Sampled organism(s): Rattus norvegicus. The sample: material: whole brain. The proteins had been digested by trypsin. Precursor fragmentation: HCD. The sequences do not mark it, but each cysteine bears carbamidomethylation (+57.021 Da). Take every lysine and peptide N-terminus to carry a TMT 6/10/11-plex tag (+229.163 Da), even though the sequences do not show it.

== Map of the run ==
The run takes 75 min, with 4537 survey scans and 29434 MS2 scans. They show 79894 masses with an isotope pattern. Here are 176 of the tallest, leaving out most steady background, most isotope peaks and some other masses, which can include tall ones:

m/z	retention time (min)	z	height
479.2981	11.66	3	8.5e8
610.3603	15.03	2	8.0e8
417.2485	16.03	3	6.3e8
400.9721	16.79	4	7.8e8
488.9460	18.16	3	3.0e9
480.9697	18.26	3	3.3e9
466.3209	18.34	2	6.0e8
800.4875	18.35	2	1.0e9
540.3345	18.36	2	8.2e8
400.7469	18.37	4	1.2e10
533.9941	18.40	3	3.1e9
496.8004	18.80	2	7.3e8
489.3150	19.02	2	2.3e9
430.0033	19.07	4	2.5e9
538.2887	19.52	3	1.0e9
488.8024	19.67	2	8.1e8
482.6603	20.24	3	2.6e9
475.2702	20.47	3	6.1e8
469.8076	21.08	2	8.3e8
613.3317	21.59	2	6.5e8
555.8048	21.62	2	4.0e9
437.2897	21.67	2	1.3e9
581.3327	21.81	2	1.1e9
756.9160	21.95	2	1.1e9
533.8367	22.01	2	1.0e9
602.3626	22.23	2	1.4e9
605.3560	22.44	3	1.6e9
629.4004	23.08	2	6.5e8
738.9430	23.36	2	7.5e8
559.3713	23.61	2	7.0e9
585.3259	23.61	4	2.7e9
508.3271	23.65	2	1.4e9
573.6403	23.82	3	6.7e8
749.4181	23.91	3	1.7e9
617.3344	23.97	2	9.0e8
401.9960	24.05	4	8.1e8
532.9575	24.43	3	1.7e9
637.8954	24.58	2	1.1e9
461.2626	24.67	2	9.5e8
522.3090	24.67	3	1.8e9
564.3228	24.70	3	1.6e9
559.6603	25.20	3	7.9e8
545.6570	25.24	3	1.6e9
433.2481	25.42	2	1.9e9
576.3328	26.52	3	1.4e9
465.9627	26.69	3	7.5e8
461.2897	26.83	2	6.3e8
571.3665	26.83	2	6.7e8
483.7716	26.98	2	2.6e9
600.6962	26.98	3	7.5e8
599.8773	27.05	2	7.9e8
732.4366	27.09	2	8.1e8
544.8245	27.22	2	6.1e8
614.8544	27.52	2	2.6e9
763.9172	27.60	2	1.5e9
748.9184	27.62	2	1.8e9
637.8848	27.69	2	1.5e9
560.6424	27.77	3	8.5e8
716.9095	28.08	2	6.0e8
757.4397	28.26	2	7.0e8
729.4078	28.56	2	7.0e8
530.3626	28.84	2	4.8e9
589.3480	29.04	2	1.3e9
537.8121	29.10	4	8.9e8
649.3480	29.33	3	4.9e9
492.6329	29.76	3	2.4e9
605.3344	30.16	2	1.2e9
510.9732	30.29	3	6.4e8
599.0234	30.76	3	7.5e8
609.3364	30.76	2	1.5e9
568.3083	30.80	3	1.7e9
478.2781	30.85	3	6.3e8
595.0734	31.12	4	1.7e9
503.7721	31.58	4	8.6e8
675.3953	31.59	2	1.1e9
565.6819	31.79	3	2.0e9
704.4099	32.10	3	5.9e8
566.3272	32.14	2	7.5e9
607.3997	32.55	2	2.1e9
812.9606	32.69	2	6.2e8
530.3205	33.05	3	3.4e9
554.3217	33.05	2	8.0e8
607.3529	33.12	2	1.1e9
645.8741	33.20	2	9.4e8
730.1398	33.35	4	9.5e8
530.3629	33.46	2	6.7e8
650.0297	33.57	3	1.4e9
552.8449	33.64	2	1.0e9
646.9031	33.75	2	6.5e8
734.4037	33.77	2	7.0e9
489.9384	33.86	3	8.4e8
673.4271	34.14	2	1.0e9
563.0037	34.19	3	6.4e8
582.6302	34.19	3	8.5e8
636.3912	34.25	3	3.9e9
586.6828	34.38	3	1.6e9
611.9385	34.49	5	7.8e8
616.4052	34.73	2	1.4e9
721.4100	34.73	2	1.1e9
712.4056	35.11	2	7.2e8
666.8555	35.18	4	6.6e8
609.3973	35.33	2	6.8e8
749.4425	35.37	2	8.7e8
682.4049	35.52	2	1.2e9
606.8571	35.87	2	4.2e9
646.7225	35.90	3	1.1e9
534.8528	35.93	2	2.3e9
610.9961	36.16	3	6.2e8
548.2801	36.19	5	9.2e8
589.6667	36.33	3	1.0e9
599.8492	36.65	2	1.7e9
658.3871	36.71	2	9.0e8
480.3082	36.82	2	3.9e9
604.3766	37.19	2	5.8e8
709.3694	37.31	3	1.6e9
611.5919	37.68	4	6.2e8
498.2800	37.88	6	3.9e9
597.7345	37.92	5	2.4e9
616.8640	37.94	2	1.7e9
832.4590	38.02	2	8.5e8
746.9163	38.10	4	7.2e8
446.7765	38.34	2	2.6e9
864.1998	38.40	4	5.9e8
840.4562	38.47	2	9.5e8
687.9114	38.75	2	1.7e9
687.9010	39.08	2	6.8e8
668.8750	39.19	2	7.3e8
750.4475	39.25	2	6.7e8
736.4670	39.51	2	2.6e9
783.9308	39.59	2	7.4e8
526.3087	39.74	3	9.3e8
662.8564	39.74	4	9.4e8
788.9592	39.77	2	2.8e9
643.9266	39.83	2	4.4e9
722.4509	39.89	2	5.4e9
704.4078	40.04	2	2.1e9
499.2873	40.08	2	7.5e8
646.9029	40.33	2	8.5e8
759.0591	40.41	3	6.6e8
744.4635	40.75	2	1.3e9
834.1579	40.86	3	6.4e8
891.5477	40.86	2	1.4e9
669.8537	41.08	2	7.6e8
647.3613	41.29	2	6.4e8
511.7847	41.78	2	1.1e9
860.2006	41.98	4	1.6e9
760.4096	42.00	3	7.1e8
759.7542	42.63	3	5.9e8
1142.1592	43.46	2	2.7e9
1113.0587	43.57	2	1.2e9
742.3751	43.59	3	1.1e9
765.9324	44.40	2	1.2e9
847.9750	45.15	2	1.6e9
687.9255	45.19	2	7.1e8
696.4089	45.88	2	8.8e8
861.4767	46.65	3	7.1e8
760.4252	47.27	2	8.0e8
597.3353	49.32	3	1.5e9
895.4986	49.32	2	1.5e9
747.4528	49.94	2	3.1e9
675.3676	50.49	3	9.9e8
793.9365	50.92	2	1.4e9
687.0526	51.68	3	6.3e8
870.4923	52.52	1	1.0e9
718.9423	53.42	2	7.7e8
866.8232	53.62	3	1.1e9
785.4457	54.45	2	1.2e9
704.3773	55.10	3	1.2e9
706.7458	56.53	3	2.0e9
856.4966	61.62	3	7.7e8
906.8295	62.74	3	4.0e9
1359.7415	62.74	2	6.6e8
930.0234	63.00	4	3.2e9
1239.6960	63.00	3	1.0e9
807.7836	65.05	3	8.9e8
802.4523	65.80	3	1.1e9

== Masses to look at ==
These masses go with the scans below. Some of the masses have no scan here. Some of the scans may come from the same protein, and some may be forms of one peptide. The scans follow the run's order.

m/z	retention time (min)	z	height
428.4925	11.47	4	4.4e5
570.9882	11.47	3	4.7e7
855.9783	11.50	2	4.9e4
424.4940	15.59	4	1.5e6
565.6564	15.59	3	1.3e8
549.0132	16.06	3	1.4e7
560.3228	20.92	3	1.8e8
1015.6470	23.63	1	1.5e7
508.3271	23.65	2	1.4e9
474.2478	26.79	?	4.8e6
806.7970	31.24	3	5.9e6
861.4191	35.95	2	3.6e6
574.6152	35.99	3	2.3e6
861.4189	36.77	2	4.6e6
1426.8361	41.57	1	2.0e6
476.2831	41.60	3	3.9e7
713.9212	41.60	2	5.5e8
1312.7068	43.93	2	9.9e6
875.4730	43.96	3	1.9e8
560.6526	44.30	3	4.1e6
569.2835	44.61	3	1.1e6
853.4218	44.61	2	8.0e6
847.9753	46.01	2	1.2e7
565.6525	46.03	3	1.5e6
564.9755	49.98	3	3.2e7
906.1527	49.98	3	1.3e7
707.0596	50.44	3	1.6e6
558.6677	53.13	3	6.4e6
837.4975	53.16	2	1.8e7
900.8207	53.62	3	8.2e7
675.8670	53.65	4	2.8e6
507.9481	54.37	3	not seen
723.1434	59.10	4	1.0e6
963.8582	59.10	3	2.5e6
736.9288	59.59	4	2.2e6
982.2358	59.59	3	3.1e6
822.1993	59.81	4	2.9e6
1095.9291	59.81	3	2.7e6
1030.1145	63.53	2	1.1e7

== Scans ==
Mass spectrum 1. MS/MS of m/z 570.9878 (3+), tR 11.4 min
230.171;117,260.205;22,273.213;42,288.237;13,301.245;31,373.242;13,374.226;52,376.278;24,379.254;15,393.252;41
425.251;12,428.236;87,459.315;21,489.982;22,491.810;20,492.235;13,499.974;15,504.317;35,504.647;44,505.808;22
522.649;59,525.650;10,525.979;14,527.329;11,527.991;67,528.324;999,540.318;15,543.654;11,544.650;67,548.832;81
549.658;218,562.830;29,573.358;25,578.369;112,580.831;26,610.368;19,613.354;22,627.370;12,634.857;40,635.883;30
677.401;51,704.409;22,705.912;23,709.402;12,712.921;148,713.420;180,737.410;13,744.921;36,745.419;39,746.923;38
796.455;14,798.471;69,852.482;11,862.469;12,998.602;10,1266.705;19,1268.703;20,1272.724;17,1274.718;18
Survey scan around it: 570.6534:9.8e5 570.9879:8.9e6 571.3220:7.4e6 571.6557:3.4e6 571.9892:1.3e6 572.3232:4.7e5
Fragment matches: 549.658 precursor-CH4SO³⁺, 230.171 intact tag, 578.369 y6-CH4SO²⁺, 428.236 b2-CH4SO, 798.471 y5-CH4SO, 573.358 y3-CH4SO, 376.278 y1, 459.315 y2-CH4SO, 610.368 y6²⁺, 492.235 b2, 862.469 y5, 425.251 b3²⁺
Leading candidate: M[Oxidation]DKPQNM[Oxidation]K
Chance of being right: 0.90
Protein: Calcium-dependent secretion activator 1 (Cadps, Q62717)

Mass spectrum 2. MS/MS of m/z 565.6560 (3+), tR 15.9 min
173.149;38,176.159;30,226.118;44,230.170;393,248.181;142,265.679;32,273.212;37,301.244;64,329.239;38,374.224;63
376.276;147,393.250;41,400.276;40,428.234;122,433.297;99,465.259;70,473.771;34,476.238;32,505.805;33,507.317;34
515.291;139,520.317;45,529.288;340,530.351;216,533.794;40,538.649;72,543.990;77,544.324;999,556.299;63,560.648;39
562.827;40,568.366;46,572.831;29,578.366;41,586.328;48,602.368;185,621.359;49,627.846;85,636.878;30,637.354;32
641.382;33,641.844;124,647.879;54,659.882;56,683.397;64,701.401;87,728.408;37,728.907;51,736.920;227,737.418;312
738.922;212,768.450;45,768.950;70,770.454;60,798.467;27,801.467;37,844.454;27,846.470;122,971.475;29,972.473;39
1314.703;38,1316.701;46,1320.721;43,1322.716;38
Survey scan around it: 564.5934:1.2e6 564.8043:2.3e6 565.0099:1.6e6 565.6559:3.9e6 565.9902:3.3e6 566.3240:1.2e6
Compared with scan 1, this peptide measures about 16.00 Da lighter. Recurring here: that scan's y1. Shifted by that mass, divided by the ion's charge: that scan's y5 to 846.470, y6²⁺ to 602.368.
Fragment matches: 544.324 precursor-CH4SO³⁺, 230.170 intact tag, 529.288 b5-NH3²⁺, 602.368 y6²⁺, 376.276 y1, 428.234 b2-CH4SO, 846.470 y5, 465.259 b4-NH3²⁺, 659.882 y7²⁺, 621.359 y3, 507.317 y2, 473.771 b4²⁺
Leading candidate: M[Oxidation]DKPQNMK
Chance of being right: 0.99
Protein: Calcium-dependent secretion activator 1 (Cadps, Q62717)

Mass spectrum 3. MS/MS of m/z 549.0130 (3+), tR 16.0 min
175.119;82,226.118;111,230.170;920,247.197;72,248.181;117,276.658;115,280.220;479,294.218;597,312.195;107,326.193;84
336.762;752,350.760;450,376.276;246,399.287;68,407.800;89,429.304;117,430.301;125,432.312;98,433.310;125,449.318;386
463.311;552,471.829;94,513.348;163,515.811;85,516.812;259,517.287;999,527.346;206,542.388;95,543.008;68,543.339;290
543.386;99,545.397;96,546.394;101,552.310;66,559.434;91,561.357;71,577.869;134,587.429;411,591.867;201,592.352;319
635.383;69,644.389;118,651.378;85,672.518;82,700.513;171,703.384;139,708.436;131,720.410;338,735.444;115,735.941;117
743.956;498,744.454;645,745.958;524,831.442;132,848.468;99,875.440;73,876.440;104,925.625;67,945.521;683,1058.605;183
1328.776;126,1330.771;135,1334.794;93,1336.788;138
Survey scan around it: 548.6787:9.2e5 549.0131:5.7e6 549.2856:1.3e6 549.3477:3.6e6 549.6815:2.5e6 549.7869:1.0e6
Fragment matches: 230.170 intact tag, 945.521 y6, 294.218 b1²⁺, 463.311 y2, 350.760 b2²⁺, 587.429 b1, 720.410 y4, 592.352 y3, 543.339 precursor-NH3³⁺, 376.276 y1, 527.346 b5²⁺, 591.867 b6²⁺, 1058.605 y7, 700.513 b2, 703.384 y4-NH3, 831.442 y5-NH3, 848.468 y5, 559.434 a1, 672.518 a2, 635.383 b7²⁺, 543.008 precursor-H2O³⁺, 399.287 b3²⁺, 925.625 b4
Leading candidate: KLPQQESK
Chance of being right: 0.99
Protein: Cell surface glycoprotein MUC18 (Mcam, Q9EPF2)

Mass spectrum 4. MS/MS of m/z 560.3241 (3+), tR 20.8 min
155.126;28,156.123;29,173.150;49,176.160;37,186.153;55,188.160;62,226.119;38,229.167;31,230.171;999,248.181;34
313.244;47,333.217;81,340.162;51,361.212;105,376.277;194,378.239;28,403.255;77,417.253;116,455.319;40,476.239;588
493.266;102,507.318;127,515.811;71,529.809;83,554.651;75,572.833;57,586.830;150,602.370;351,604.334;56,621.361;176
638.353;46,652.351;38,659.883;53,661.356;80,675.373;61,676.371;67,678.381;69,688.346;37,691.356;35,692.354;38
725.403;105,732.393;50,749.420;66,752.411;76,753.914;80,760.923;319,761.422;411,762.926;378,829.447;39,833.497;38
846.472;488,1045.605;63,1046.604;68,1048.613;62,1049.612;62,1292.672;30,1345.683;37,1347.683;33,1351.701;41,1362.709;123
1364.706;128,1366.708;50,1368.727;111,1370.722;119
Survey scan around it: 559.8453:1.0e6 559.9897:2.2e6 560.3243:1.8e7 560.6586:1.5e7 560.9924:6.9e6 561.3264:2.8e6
Compared with scan 2, the neutral mass is about 16.00 Da lighter. The peaks in common include scan 2's y1, y2, y3, y5, y6²⁺ and y7²⁺.
Fragment matches: 230.171 intact tag, 476.239 b2, 846.472 y5, 602.370 y6²⁺, 376.277 y1, 621.361 y3, 586.830 b6²⁺, 507.318 y2, 417.253 b3²⁺, 361.212 b1, 529.809 b5²⁺, 333.217 a1, 554.651 precursor-NH3³⁺, 749.420 y4, 604.334 y3-NH3, 659.883 y7²⁺, 340.162 PQN internal, 732.393 y4-NH3, 829.447 y5-NH3, 833.497 b3, 652.351 b7²⁺
Leading candidate: MDKPQNMK
Chance of being right: 0.99
Protein: Calcium-dependent secretion activator 1 (Cadps, Q62717)

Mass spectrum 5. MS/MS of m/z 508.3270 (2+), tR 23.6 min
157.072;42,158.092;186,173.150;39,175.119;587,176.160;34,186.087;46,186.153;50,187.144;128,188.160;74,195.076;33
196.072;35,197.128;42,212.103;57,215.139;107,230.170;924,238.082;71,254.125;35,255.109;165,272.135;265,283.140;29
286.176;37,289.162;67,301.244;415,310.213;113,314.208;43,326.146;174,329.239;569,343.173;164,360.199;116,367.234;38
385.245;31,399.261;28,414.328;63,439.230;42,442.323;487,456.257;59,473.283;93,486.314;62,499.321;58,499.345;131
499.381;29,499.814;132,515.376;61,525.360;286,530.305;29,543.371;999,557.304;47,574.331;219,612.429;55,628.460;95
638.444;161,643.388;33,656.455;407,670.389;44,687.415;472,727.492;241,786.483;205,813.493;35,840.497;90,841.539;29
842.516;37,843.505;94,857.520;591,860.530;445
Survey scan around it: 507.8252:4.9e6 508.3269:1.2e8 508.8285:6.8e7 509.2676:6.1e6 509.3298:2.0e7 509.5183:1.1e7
Fragment matches: 543.371 b3, 230.170 intact tag, 175.119 y1, 329.239 b1, 442.323 b2, 687.415 y6, 301.244 a1, 656.455 b4, 525.360 b3-H2O, 272.135 y2-NH3, 727.492 b5, 574.331 y5, 158.092 y1-NH3, 343.173 y3-NH3, 638.444 b4-H2O, 499.814 precursor-NH3²⁺, 187.144 IT-CO internal, 360.199 y3, 215.139 IT internal, 628.460 a4, 473.283 y4, 289.162 y2, 414.328 a2, 515.376 a3, 456.257 y4-NH3, 499.321 precursor-H2O²⁺, 557.304 y5-NH3, 186.087 AN internal, 670.389 y6-NH3, 197.128 IT-H2O internal, 286.176 TIA internal, 841.539 b6, 399.261 ITIA internal
Leading candidate: VITIANR
Chance of being right: 0.99
Protein: Dihydropyrimidinase-related protein 5 (Dpysl5, Q9JHU0)

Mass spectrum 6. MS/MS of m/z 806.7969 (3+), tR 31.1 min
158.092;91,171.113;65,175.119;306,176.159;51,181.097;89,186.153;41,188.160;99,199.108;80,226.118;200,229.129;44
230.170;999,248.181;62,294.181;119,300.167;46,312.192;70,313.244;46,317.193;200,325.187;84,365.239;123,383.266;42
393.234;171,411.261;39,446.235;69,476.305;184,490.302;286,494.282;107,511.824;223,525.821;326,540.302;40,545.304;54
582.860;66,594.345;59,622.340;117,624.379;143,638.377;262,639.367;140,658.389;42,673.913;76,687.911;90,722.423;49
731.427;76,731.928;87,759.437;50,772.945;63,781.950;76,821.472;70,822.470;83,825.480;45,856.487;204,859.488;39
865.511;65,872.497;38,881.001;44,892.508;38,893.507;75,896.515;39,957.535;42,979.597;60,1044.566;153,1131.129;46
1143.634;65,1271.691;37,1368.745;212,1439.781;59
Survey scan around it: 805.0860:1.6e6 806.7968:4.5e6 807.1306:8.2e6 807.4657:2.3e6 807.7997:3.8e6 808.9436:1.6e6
Fragment matches: 230.170 intact tag, 525.821 b5²⁺, 175.119 y1, 490.302 b4²⁺, 638.377 b7²⁺, 1368.745 y13, 856.487 y8, 226.118 PQ internal, 317.193 y3, 393.234 b1, 1044.566 y10, 365.239 a1, 294.181 PTL-H2O internal, 622.340 b3, 494.282 b2, 158.092 y1-NH3, 687.911 b8²⁺, 181.097 TP-H2O internal, 731.928 b9²⁺ M+1, 325.187 PQV internal, 199.108 TP internal, 781.950 b10²⁺, 731.427 b9²⁺, 312.192 PTL internal, 821.472 b11-H2O²⁺, 446.235 y4, 171.113 TP-CO internal, 1143.634 y11, 772.945 b10-H2O²⁺, 979.597 b4, 1439.781 y14, 594.345 a3, 545.304 y5, 759.437 y7, 722.423 b9-H2O²⁺, 300.167 y3-NH3, 881.001 b12²⁺, 229.129 y2-NH3, 957.535 y9, 658.389 y6, 540.302 PTLVE internal, 411.261 PTLV internal, 1271.691 y12
Leading candidate: YTQKAPQVSTPTLVEAAR
Chance of being right: 0.99
Protein: Albumin (Alb, P02770)

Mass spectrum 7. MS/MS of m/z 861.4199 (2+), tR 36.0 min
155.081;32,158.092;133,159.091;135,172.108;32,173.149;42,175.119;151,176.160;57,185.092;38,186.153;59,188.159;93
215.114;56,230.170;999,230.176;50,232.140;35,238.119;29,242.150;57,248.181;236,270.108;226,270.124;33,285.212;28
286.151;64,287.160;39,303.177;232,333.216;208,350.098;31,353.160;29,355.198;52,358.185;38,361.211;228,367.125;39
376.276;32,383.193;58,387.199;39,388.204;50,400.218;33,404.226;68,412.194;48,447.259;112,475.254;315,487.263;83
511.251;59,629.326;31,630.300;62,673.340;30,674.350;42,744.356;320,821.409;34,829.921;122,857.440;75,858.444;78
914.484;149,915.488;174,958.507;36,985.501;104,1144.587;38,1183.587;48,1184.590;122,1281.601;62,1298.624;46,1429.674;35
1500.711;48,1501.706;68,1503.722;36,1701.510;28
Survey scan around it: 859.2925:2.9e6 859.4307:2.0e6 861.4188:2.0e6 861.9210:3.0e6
Fragment matches: 230.170 intact tag, 744.356 b5, 475.254 b2, 303.177 y3, 361.211 b1, 270.108 PGD internal, 333.216 a1, 175.119 y1, 914.484 y8-CH4SO, 159.091 imm W, 158.092 y1-NH3, 447.259 a2, 985.501 b7, 487.263 y5-CH4SO, 858.444 b6 M+1, 857.440 b6, 404.226 y4, 286.151 y3-NH3, 511.251 PGDLQ internal, 383.193 PGDL internal, 215.114 y2-NH3, 1183.587 y11-CH4SO, 387.199 y4-NH3, 232.140 y2, 629.326 b4, 673.340 y6-CH4SO
Leading candidate: MNPGDLQWM[Oxidation]TAGR
Chance of being right: 0.99
Protein: Pirin (Pir, Q5M827)

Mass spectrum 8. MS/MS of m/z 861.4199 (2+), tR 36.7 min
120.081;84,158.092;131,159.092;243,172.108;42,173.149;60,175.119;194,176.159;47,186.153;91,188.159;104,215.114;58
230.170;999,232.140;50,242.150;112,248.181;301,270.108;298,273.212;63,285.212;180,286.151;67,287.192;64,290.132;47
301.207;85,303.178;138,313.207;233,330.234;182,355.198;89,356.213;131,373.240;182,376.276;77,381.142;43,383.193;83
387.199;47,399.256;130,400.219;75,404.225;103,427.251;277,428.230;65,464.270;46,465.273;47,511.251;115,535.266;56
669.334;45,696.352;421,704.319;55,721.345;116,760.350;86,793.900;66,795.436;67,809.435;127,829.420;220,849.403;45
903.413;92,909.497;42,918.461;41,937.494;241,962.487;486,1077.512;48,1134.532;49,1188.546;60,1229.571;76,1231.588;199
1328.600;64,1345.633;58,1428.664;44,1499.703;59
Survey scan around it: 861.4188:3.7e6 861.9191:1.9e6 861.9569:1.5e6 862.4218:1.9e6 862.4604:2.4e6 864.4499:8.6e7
Same precursor as scan 7. A modification may sit on another residue here, which would move the fragments between the two sites. Shared peaks include that scan's y1, y2, y3 and y4.
Fragment matches: 230.170 intact tag, 962.487 y8, 696.352 b5-CH4SO, 270.108 PGD internal, 427.251 b2-CH4SO, 159.092 imm W, 937.494 b7-CH4SO, 829.420 precursor-CH4SO²⁺, 1231.588 y11, 175.119 y1, 303.178 y3, 158.092 y1-NH3, 809.435 b6-CH4SO, 721.345 y6, 511.251 PGDLQ internal, 404.225 y4, 760.350 b5, 383.193 PGDL internal, 286.151 y3-NH3, 428.230 LQW internal, 1328.600 y12-NH3, 215.114 y2-NH3, 1345.633 y12, 535.266 y5, 704.319 y6-NH3, 232.140 y2, 1134.532 y10, 1077.512 y9, 387.199 y4-NH3, 849.403 y7
Leading candidate: M[Oxidation]NPGDLQWMTAGR
Chance of being right: 0.99
Protein: Pirin (Pir, Q5M827)

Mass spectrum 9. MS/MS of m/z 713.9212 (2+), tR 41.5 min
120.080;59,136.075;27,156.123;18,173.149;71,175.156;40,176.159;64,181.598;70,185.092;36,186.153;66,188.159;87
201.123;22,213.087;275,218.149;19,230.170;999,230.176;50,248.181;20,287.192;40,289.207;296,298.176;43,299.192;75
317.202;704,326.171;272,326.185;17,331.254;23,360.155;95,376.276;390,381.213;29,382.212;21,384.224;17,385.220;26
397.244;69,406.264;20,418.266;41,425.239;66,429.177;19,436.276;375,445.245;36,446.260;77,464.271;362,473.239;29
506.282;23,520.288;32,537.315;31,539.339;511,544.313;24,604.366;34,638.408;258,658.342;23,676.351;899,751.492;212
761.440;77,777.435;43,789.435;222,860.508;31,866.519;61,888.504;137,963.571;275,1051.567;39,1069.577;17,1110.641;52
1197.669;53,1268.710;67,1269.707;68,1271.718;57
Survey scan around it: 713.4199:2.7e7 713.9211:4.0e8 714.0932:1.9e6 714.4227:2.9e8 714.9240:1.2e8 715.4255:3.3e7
Fragment matches: 230.170 intact tag, 676.351 b4, 317.202 b1, 539.339 y2, 376.276 y1, 436.276 a2, 464.271 b2, 289.207 a1, 213.087 PD internal, 963.571 y6, 326.171 PDI internal, 638.408 y3, 789.435 b5, 751.492 y4, 888.504 b6, 360.155 FPD internal, 446.260 b2-H2O, 761.440 a5, 425.239 PDIV internal, 866.519 y5, 120.080 imm F, 1110.641 y7, 1051.567 b7, 185.092 PD-CO internal, 860.508 a6, 473.239 FPDI internal, 136.075 imm Y, 658.342 b4-H2O
Leading candidate: SFPDIVYK
Chance of being right: 0.99
Protein: Dihydropyrimidinase-related protein 5 (Dpysl5, Q9JHU0)

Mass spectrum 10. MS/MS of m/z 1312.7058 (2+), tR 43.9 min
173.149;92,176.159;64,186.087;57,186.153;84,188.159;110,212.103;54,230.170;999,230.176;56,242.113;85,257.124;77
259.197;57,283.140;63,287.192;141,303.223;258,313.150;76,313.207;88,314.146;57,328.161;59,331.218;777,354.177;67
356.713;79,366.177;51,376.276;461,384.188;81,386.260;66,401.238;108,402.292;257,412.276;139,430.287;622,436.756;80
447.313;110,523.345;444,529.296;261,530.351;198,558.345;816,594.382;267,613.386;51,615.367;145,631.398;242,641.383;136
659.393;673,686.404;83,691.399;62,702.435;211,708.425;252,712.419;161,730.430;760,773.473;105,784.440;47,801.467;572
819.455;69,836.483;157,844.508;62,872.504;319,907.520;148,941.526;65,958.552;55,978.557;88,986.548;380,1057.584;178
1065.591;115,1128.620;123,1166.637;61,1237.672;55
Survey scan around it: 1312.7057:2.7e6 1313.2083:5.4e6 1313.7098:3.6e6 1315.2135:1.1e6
Fragment matches: 230.170 intact tag, 558.345 b3, 331.218 b1, 730.430 b5, 659.393 b4, 430.287 b2, 801.467 b6, 376.276 y1, 523.345 y2, 986.548 b8, 872.504 b7, 594.382 y3, 303.223 a1, 402.292 a2, 708.425 y4, 631.398 a4, 702.435 a5, 530.351 a3, 1057.584 b9, 712.419 b5-H2O, 836.483 y5, 907.520 y6, 412.276 b2-H2O, 641.383 b4-H2O, 1128.620 b10, 1065.591 y8, 773.473 a6, 978.557 y7, 257.124 AAN internal, 819.455 y5-NH3, 691.399 y4-NH3, 844.508 a7, 1166.637 y9, 328.161 AAAN internal, 314.146 AQN internal, 186.087 AN internal, 958.552 a8, 1237.672 y10, 784.440 b6-NH3
Leading candidate: TVQTAAANAASTAATSAAQNAFK
Chance of being right: 0.99
Protein: Secretory carrier-associated membrane protein 1 (Scamp1, P56603)

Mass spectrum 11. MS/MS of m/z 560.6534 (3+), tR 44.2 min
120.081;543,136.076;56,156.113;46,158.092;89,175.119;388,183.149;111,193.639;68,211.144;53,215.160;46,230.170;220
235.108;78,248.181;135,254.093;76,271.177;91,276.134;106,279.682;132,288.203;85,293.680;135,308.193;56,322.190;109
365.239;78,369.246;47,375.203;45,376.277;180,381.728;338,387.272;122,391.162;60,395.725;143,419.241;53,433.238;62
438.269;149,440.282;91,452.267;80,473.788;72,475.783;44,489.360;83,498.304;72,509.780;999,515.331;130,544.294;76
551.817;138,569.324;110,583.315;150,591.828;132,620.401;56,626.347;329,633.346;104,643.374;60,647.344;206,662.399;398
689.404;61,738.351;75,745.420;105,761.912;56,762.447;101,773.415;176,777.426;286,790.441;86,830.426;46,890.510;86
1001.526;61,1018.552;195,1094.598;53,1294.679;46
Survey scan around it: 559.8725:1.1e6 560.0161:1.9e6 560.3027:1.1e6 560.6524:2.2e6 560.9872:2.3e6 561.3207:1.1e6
Fragment matches: 509.780 b7²⁺, 120.081 imm F, 662.399 y5, 175.119 y1, 626.347 b4-NH3, 777.426 y6, 230.170 intact tag, 647.344 b9²⁺, 1018.552 b7, 773.415 b5-NH3, 583.315 b8²⁺, 395.725 b5²⁺, 293.680 b3²⁺, 515.331 y4, 387.272 y3, 569.324 b3-NH3, 322.190 b4²⁺, 276.134 FQ internal, 762.447 a5, 440.282 b2-NH3, 271.177 y2-NH3, 158.092 y1-NH3, 790.441 b5, 890.510 y7, 288.203 y2, 452.267 b6²⁺, 498.304 y4-NH3, 193.639 b1²⁺, 1001.526 b7-NH3, 643.374 b4, 391.162 DFQ internal, 1094.598 y9, 1294.679 y11, 375.203 FQV internal
Leading candidate: RAEGFLDFQVLR
Chance of being right: 0.99
Protein: Melanoma-associated antigen E1 (Magee1, A1A5P9)

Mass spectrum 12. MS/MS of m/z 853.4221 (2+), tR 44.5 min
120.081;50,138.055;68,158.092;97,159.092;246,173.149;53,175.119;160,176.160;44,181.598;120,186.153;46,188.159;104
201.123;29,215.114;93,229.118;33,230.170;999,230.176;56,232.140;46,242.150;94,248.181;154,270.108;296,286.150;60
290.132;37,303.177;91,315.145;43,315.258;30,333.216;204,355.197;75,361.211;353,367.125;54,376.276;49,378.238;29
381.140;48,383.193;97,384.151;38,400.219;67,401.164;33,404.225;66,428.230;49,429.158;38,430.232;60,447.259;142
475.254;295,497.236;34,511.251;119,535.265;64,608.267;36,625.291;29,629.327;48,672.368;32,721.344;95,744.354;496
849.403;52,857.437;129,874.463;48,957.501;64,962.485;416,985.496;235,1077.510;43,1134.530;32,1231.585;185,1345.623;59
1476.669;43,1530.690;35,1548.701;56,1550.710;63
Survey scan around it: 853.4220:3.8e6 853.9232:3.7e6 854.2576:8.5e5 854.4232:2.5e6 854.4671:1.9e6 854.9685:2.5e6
Against scan 7, this peptide measures about 16.00 Da lighter. Shared peaks include that scan's b4, b5, b6, b7, y1, y2, y3 and y4.
Fragment matches: 230.170 intact tag, 744.354 b5, 962.485 y8, 361.211 b1, 270.108 PGD internal, 475.254 b2, 159.092 imm W, 985.496 b7, 333.216 a1, 1231.585 y11, 175.119 y1, 447.259 a2, 857.437 b6, 511.251 PGDLQ internal, 158.092 y1-NH3, 383.193 PGDL internal, 721.344 y6, 242.150 LQ internal, 215.114 y2-NH3, 303.177 y3, 404.225 y4, 957.501 a7, 535.265 y5, 286.150 y3-NH3, 1345.623 y12, 849.403 y7, 428.230 LQW internal, 629.327 b4, 232.140 y2, 1077.510 y9, 315.145 QW internal, 384.151 NPGD internal, 229.118 DL internal, 1134.530 y10, 201.123 DL-CO internal
Leading candidate: MNPGDLQWMTAGR
Chance of being right: 0.99
Protein: Pirin (Pir, Q5M827)

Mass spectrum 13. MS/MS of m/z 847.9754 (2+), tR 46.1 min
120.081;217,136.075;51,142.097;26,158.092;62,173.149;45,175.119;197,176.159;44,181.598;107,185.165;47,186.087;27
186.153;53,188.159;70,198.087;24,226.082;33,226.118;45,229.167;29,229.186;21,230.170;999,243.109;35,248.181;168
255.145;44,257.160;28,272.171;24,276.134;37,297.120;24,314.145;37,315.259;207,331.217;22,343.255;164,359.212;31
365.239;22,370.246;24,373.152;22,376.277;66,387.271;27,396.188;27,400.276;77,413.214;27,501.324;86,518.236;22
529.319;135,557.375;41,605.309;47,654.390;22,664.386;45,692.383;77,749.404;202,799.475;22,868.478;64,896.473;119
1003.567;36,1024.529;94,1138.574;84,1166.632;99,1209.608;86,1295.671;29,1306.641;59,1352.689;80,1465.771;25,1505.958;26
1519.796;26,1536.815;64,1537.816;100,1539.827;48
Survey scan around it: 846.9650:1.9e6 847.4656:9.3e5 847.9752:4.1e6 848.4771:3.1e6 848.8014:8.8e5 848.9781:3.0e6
Fragment matches: 230.170 intact tag, 120.081 imm F, 315.259 a1, 749.404 b5, 175.119 y1, 343.255 b1, 529.319 b3, 896.473 b6, 1166.632 y10, 1024.529 b7, 501.324 a3, 1209.608 b9, 1138.574 b8, 1352.689 y12, 400.276 b2, 692.383 b4, 868.478 a6, 158.092 y1-NH3, 136.075 imm Y, 664.386 a4, 557.375 y5, 314.145 QNA internal, 276.134 FQ internal, 1003.567 y9, 243.109 QN internal, 1295.671 y11, 257.160 y2-NH3, 413.214 QNAV internal, 186.087 NA internal, 387.271 y3, 370.246 y3-NH3, 654.390 y6-NH3, 799.475 y7
Leading candidate: LGEYGFQNAVLVR
Chance of being right: 0.99
Protein: Albumin (Alb, P02770)

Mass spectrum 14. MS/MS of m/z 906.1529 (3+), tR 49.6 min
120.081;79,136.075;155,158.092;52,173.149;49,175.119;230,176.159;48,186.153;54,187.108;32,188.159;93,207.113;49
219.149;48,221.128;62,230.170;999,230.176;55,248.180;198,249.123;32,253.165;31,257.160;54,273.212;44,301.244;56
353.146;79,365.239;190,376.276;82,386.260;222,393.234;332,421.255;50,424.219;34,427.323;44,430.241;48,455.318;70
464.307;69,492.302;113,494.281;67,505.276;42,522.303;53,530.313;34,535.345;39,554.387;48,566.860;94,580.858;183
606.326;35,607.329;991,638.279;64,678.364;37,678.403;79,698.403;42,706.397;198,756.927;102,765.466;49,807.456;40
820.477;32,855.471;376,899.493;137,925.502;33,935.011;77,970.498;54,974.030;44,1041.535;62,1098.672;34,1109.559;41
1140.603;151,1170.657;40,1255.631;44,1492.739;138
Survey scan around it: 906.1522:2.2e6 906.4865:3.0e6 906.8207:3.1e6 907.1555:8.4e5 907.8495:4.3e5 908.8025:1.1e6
Fragment matches: 230.170 intact tag, 607.329 b3, 855.471 y7, 393.234 b1, 175.119 y1, 706.397 b4, 365.239 a1, 580.858 b6²⁺, 136.075 imm Y, 1140.603 y10, 1492.739 y14-CH4SO, 492.302 b2, 120.081 imm F, 678.403 a4, 455.318 PK internal, 464.307 a2, 1041.535 y9, 221.128 TF-CO internal, 970.498 y8, 257.160 y2-NH3, 522.303 y4, 158.092 y1-NH3, 421.255 y3, 554.387 VPK internal, 427.323 PK-CO internal, 1255.631 y11, 505.276 y4-NH3, 249.123 TF internal
Leading candidate: YVDVPKPGM[Oxidation]DVADAYVTFVR
Chance of being right: 0.99
Protein: Calcium-dependent secretion activator 1 (Cadps, Q62717)

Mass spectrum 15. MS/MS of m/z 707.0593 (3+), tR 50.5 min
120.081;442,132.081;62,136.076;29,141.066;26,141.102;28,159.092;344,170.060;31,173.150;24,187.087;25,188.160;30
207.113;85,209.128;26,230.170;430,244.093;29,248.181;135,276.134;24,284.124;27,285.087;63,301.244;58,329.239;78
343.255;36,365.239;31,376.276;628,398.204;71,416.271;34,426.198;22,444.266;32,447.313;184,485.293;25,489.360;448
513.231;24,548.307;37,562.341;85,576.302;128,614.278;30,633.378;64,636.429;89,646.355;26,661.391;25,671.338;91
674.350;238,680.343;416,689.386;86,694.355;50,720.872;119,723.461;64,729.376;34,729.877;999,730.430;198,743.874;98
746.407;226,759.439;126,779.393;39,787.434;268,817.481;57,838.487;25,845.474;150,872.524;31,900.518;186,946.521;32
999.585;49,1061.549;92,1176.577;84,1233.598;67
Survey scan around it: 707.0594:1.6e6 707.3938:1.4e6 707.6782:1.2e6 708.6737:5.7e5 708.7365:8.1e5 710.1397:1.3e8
Fragment matches: 376.276 y1, 120.081 imm F, 230.170 intact tag, 787.434 b6, 674.350 b5, 730.430 y5, 900.518 b7, 447.313 y2, 759.439 a6, 562.341 y3, 633.378 y4, 999.585 b8, 343.255 b1, 872.524 a7, 284.124 DPA internal, 646.355 a5
Leading candidate: LGCGGILVFQDPADAK
Chance of being right: 0.99
Protein: Poly [ADP-ribose] polymerase (Parp10, A0A8I6AH37)

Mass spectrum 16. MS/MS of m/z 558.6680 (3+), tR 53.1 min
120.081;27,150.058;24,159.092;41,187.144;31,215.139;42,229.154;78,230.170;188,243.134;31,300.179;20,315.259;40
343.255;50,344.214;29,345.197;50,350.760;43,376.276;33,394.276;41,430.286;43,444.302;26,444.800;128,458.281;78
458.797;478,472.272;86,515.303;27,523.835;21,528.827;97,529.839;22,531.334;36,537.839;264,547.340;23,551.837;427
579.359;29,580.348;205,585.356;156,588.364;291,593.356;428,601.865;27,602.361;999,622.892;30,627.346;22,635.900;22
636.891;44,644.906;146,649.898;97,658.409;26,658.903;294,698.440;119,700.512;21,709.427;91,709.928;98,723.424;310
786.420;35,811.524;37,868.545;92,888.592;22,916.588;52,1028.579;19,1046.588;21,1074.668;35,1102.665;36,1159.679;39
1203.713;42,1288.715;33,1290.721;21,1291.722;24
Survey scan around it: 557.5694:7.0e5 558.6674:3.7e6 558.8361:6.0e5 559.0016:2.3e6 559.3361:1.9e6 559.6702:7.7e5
Fragment matches: 602.361 b6²⁺, 458.797 b4²⁺, 593.356 b6-H2O²⁺, 551.837 b5²⁺, 723.424 b8²⁺, 658.903 b7²⁺, 230.170 intact tag, 649.898 b7-H2O²⁺, 229.154 y2, 916.588 b4, 343.255 b1, 350.760 b2²⁺, 215.139 TL internal, 1203.713 b6, 159.092 imm W, 394.276 b3²⁺, 315.259 a1, 1102.665 b5, 1074.668 a5, 243.134 LE internal, 187.144 TL-CO internal, 888.592 a4, 700.512 b2
Leading candidate: IKSEWTLELP
Chance of being right: 0.99
Protein: Branched-chain-amino-acid aminotransferase, cytosolic (Bcat1, P54690)

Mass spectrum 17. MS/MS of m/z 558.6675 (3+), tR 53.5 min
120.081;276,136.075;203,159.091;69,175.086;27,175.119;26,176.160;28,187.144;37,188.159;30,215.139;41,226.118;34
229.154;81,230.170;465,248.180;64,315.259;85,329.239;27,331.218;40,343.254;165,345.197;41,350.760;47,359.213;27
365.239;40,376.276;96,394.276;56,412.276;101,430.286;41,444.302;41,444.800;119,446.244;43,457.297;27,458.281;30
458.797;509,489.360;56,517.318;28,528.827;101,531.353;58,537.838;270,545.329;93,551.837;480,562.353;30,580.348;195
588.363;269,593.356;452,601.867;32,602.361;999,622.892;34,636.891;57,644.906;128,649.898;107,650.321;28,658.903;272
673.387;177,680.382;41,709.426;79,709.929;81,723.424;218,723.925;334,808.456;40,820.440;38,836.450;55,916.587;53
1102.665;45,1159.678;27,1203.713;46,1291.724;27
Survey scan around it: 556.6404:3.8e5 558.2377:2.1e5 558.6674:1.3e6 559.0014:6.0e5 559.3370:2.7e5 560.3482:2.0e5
The same precursor as scan 16 and at about the same time. Recurring here: scan 16's b4²⁺, b5, b5²⁺, b6, b6²⁺, b7²⁺, b8²⁺ and y2.
Fragment matches: 602.361 b6²⁺, 458.797 b4²⁺, 551.837 b5²⁺, 230.170 intact tag, 593.356 b6-H2O²⁺, 723.925 b8²⁺ M+1, 658.903 b7²⁺, 723.424 b8²⁺, 343.254 b1, 649.898 b7-H2O²⁺, 315.259 a1, 229.154 y2, 159.091 imm W, 394.276 b3²⁺, 916.587 b4, 350.760 b2²⁺, 1203.713 b6, 1102.665 b5, 215.139 TL internal, 187.144 TL-CO internal
Leading candidate: IKSEWTLELP
Chance of being right: 0.99
Protein: Branched-chain-amino-acid aminotransferase, cytosolic (Bcat1, P54690)

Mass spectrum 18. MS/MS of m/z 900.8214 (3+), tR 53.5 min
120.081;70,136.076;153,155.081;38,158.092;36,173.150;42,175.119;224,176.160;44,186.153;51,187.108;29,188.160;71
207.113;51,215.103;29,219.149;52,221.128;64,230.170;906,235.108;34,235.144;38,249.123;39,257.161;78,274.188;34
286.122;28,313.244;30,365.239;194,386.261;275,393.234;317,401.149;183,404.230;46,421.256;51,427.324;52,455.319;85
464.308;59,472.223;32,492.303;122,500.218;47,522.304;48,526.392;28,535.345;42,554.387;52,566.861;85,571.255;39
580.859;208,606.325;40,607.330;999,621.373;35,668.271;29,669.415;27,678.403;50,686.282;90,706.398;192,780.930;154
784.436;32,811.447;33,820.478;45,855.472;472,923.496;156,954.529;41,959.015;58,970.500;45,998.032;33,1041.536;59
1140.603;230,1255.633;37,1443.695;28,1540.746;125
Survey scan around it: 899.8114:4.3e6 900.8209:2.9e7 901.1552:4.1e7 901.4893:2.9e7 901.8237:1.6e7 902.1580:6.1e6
Against scan 14, this peptide measures about 15.99 Da lighter. Shared peaks include that scan's y1, y3, y4, y7, y8, y9, y10 and y11.
Fragment matches: 607.330 b3, 230.170 intact tag, 855.472 y7, 393.234 b1, 1140.603 y10, 175.119 y1, 580.859 b6²⁺, 365.239 a1, 706.398 b4, 401.149 PGMD internal, 923.496 b13²⁺, 780.930 b10²⁺, 136.076 imm Y, 1540.746 y14, 492.303 b2, 455.319 PK internal, 257.161 y2-NH3, 120.081 imm F, 221.128 TF-CO internal, 1041.536 y9, 464.308 a2, 959.015 b14²⁺, 554.387 VPK internal, 427.324 PK-CO internal, 207.113 AY-CO internal, 421.256 y3, 678.403 a4, 522.304 y4, 500.218 PGMDV internal, 404.230 y3-NH3, 970.500 y8, 249.123 TF internal, 571.255 PGMDVA internal, 155.081 PG internal, 1255.633 y11, 158.092 y1-NH3, 621.373 y5, 235.108 AY internal, 274.188 y2, 998.032 y16²⁺, 784.436 y6, 187.108 VD-CO internal, 215.103 VD internal, 1443.695 y13, 286.122 PGM internal, 669.415 DVPK internal
Leading candidate: YVDVPKPGMDVADAYVTFVR
Chance of being right: 0.99
Protein: Calcium-dependent secretion activator 1 (Cadps, Q62717)

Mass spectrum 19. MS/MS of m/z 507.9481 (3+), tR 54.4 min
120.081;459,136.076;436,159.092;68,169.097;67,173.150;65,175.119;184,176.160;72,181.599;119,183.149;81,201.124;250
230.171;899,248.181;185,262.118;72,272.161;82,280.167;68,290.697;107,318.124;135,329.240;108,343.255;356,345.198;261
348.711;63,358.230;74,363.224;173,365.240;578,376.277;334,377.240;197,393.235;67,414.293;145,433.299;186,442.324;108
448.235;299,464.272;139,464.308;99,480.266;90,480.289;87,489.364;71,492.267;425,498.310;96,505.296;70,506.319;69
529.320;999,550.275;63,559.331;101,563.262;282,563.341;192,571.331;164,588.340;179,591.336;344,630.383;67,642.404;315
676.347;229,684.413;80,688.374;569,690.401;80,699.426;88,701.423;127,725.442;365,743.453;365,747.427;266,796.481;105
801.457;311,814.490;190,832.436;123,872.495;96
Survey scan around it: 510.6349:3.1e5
Fragment matches: 230.171 intact tag, 120.081 imm F, 492.267 b2, 591.336 b3, 448.235 y3, 563.262 y4, 747.427 b5, 345.198 b1, 676.347 y5, 563.341 a3, 175.119 y1, 464.272 a2, 318.124 y2-NH3, 832.436 y7, 690.401 b4
Leading candidate: DFVVGVLDLCR
Chance of being right: 0.99
Protein: Short transient receptor potential channel 3 (Trpc3, Q9JMI9)

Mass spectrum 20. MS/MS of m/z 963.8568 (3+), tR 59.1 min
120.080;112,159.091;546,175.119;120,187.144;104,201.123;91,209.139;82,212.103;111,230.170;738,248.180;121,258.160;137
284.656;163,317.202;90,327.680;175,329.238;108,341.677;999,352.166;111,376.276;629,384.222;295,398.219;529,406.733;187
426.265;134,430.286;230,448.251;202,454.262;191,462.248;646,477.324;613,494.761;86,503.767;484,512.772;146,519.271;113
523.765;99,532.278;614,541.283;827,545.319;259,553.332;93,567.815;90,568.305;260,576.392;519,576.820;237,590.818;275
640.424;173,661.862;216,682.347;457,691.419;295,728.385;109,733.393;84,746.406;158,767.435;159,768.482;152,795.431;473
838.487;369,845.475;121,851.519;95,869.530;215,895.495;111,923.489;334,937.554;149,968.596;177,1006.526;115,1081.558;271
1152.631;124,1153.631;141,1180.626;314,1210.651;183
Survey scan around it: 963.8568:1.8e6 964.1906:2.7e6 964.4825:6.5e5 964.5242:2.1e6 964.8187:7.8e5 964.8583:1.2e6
Fragment matches: 341.677 b4²⁺, 541.283 b8²⁺, 230.170 intact tag, 462.248 b6²⁺, 376.276 y1, 532.278 b8-H2O²⁺, 477.324 y2, 159.091 imm W, 398.219 b5²⁺, 576.392 y3, 503.767 b7-H2O²⁺, 795.431 b5, 682.347 b4, 838.487 y5, 923.489 b6, 1180.626 b9, 691.419 y4, 590.818 b9²⁺, 1081.558 b8, 568.305 b3, 454.262 b2, 1210.651 y9, 284.656 b3²⁺, 767.435 a5, 937.554 y6, 512.772 b7²⁺, 1153.631 y8, 426.265 a2, 1152.631 y19-H2O²⁺, 1006.526 b7-H2O, 120.080 imm F, 895.495 a6, 201.123 VT internal, 317.202 b1, 733.393 b11²⁺
Leading candidate: SHNNLQTGVWVTLGSEVFDVTK
Chance of being right: 0.99
Protein: Sulfite oxidase, mitochondrial (Suox, A6KSG5)

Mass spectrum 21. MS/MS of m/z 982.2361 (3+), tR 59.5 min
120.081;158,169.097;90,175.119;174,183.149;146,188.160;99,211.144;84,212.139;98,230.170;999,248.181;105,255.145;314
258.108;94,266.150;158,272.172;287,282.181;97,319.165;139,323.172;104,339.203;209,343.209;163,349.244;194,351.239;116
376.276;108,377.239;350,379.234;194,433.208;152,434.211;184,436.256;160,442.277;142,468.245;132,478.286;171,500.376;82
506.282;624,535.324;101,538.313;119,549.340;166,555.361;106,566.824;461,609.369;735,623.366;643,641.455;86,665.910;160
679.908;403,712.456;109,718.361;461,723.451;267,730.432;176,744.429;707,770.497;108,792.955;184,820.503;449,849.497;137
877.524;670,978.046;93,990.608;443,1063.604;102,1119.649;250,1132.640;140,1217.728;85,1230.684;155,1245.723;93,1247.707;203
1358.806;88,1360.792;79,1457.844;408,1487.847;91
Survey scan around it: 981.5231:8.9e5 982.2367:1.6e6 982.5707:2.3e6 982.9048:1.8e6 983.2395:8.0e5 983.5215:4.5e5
Fragment matches: 230.170 intact tag, 609.369 y6-NH3, 744.429 b9²⁺, 877.524 y9, 623.366 b7²⁺, 506.282 b2, 566.824 b6²⁺, 718.361 b4, 820.503 y8, 990.608 y10, 1457.844 y14, 679.908 b8²⁺, 377.239 b1, 255.145 y2-NH3, 272.172 y2, 723.451 y7, 1119.649 y11, 339.203 PLQ internal, 1247.707 y12, 379.234 PPAL internal, 349.244 a1, 792.955 b10²⁺, 175.119 y1, 478.286 a2, 549.340 PPALVA internal, 343.209 y3, 266.150 PPA internal, 120.081 imm F, 1230.684 y12-NH3, 183.149 PL-CO internal, 442.277 y4, 1132.640 b6, 849.497 b11²⁺, 468.245 EPLQ internal, 538.313 b5²⁺, 555.361 y5, 323.172 GPPA internal, 282.181 PAL internal, 258.108 QE internal, 1245.723 b7, 978.046 b13²⁺, 1487.847 b9, 169.097 PA internal, 1358.806 b8, 641.455 KGIL internal, 1217.728 a7, 211.144 PL internal, 1360.792 y13
Leading candidate: FEPDKGILEPLQELGPPALVAPR
Chance of being right: 0.99
Protein: Leucine-rich repeat LGI family, member 4 (Lgi4, F7FDT1)

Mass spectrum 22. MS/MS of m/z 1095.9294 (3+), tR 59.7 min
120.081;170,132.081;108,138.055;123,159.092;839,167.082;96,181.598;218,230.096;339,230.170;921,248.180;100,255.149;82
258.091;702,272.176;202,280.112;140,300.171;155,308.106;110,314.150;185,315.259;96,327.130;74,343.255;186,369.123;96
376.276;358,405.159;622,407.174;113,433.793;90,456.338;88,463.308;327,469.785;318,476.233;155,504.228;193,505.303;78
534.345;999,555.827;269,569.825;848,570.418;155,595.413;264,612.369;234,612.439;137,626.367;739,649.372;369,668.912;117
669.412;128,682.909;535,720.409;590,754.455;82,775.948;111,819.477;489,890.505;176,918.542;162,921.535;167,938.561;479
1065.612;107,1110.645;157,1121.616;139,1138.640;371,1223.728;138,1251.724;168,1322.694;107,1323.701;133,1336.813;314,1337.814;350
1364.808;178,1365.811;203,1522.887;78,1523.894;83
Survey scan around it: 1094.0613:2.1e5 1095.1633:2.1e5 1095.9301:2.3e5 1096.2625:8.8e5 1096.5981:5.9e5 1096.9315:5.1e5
Fragment matches: 534.345 y3, 230.170 intact tag, 569.825 b8²⁺, 159.092 imm W, 626.367 b9²⁺, 258.091 PC internal, 405.159 PCF internal, 720.409 y5, 682.909 b10²⁺, 819.477 y6, 938.561 b6, 1138.640 b8, 649.372 y4, 376.276 y1, 1337.814 a10 M+1, 230.096 PC-CO internal, 463.308 y2, 469.785 b6²⁺, 1336.813 a10, 595.413 b3-NH3, 1365.811 b10 M+1, 272.176 LW-CO internal, 504.228 PCFV internal, 343.255 b1, 1364.808 b10, 120.081 imm F, 1251.724 b9, 921.535 b6-NH3, 918.542 y7, 1110.645 a8, 300.171 LW internal, 280.112 CF-CO internal, 1121.616 b8-NH3, 1223.728 a9, 612.439 b3, 1323.701 y10 M+1, 407.174 CFV internal, 775.948 b11²⁺, 308.106 CF internal, 1065.612 y8, 1322.694 y10, 315.259 a1, 456.338 b2, 505.303 b7²⁺, 327.130 PND internal
Leading candidate: LLRPNDAELLWLDGQPCFVVADASK
Chance of being right: 0.99
Protein: Leucine-rich repeat LGI family, member 4 (Lgi4, F7FDT1)

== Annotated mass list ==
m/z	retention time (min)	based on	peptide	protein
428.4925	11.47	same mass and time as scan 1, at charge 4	M[Oxidation]DKPQNM[Oxidation]K	Cadps
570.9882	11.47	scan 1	M[Oxidation]DKPQNM[Oxidation]K	Cadps
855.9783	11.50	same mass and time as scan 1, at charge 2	M[Oxidation]DKPQNM[Oxidation]K	Cadps
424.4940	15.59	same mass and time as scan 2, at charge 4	M[Oxidation]DKPQNMK	Cadps
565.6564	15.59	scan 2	M[Oxidation]DKPQNMK	Cadps
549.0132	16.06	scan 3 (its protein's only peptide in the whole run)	KLPQQESK	Mcam (rests on one peptide)
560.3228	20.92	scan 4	MDKPQNMK	Cadps
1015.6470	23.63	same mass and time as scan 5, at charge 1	VITIANR	Dpysl5
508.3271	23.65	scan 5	VITIANR	Dpysl5
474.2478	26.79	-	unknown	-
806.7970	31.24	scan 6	YTQKAPQVSTPTLVEAAR	Alb
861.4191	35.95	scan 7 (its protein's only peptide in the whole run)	MNPGDLQWM[Oxidation]TAGR	Pir (rests on one peptide)
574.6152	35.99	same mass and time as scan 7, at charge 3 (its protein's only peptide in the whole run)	MNPGDLQWM[Oxidation]TAGR	Pir (rests on one peptide)
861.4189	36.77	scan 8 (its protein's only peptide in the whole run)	M[Oxidation]NPGDLQWMTAGR	Pir (rests on one peptide)
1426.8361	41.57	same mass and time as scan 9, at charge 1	SFPDIVYK	Dpysl5
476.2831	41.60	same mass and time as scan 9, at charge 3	SFPDIVYK	Dpysl5
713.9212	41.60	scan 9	SFPDIVYK	Dpysl5
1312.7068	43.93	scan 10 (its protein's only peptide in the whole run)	TVQTAAANAASTAATSAAQNAFK	Scamp1 (rests on one peptide)
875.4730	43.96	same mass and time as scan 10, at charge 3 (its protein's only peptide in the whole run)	TVQTAAANAASTAATSAAQNAFK	Scamp1 (rests on one peptide)
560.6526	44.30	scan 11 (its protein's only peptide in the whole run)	RAEGFLDFQVLR	Magee1 (rests on one peptide)
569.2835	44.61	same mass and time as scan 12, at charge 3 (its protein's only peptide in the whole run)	MNPGDLQWMTAGR	Pir (rests on one peptide)
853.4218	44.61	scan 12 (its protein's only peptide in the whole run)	MNPGDLQWMTAGR	Pir (rests on one peptide)
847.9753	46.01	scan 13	LGEYGFQNAVLVR	Alb
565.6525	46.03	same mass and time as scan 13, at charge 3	LGEYGFQNAVLVR	Alb
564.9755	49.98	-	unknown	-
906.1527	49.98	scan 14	YVDVPKPGM[Oxidation]DVADAYVTFVR	Cadps
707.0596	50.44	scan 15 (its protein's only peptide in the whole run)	LGCGGILVFQDPADAK	Parp10 (rests on one peptide)
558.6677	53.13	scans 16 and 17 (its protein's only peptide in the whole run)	IKSEWTLELP	Bcat1 (rests on one peptide)
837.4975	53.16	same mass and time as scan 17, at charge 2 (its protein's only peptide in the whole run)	IKSEWTLELP	Bcat1 (rests on one peptide)
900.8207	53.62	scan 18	YVDVPKPGMDVADAYVTFVR	Cadps
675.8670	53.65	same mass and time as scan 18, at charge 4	YVDVPKPGMDVADAYVTFVR	Cadps
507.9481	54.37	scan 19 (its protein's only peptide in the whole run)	DFVVGVLDLCR	Trpc3 (rests on one peptide)
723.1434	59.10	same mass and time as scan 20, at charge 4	SHNNLQTGVWVTLGSEVFDVTK	Suox
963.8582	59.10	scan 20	SHNNLQTGVWVTLGSEVFDVTK	Suox
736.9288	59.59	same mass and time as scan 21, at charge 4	FEPDKGILEPLQELGPPALVAPR	Lgi4
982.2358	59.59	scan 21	FEPDKGILEPLQELGPPALVAPR	Lgi4
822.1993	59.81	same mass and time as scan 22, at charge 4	LLRPNDAELLWLDGQPCFVVADASK	Lgi4
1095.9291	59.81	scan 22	LLRPNDAELLWLDGQPCFVVADASK	Lgi4
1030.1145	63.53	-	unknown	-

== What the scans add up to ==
- Scans 1, 2, 4, 14 and 18: 2 peptides of Calcium-dependent secretion activator 1 (Cadps, Q62717). These scans cover residues 514-521 and 1155-1174 of its 1289 residues.
- Scans 5 and 9: 2 peptides of Dihydropyrimidinase-related protein 5 (Dpysl5, Q9JHU0). These scans cover residues 232-238 and 466-473 of its 564 residues.
- Scans 6 and 13: 2 peptides of Albumin (Alb, P02770). These scans cover residues 422-452 of its 608 residues.
- Scans 21 and 22: 2 peptides of Leucine-rich repeat LGI family, member 4 (Lgi4, F7FDT1). These scans cover residues 314-338 and 481-503 of its 537 residues.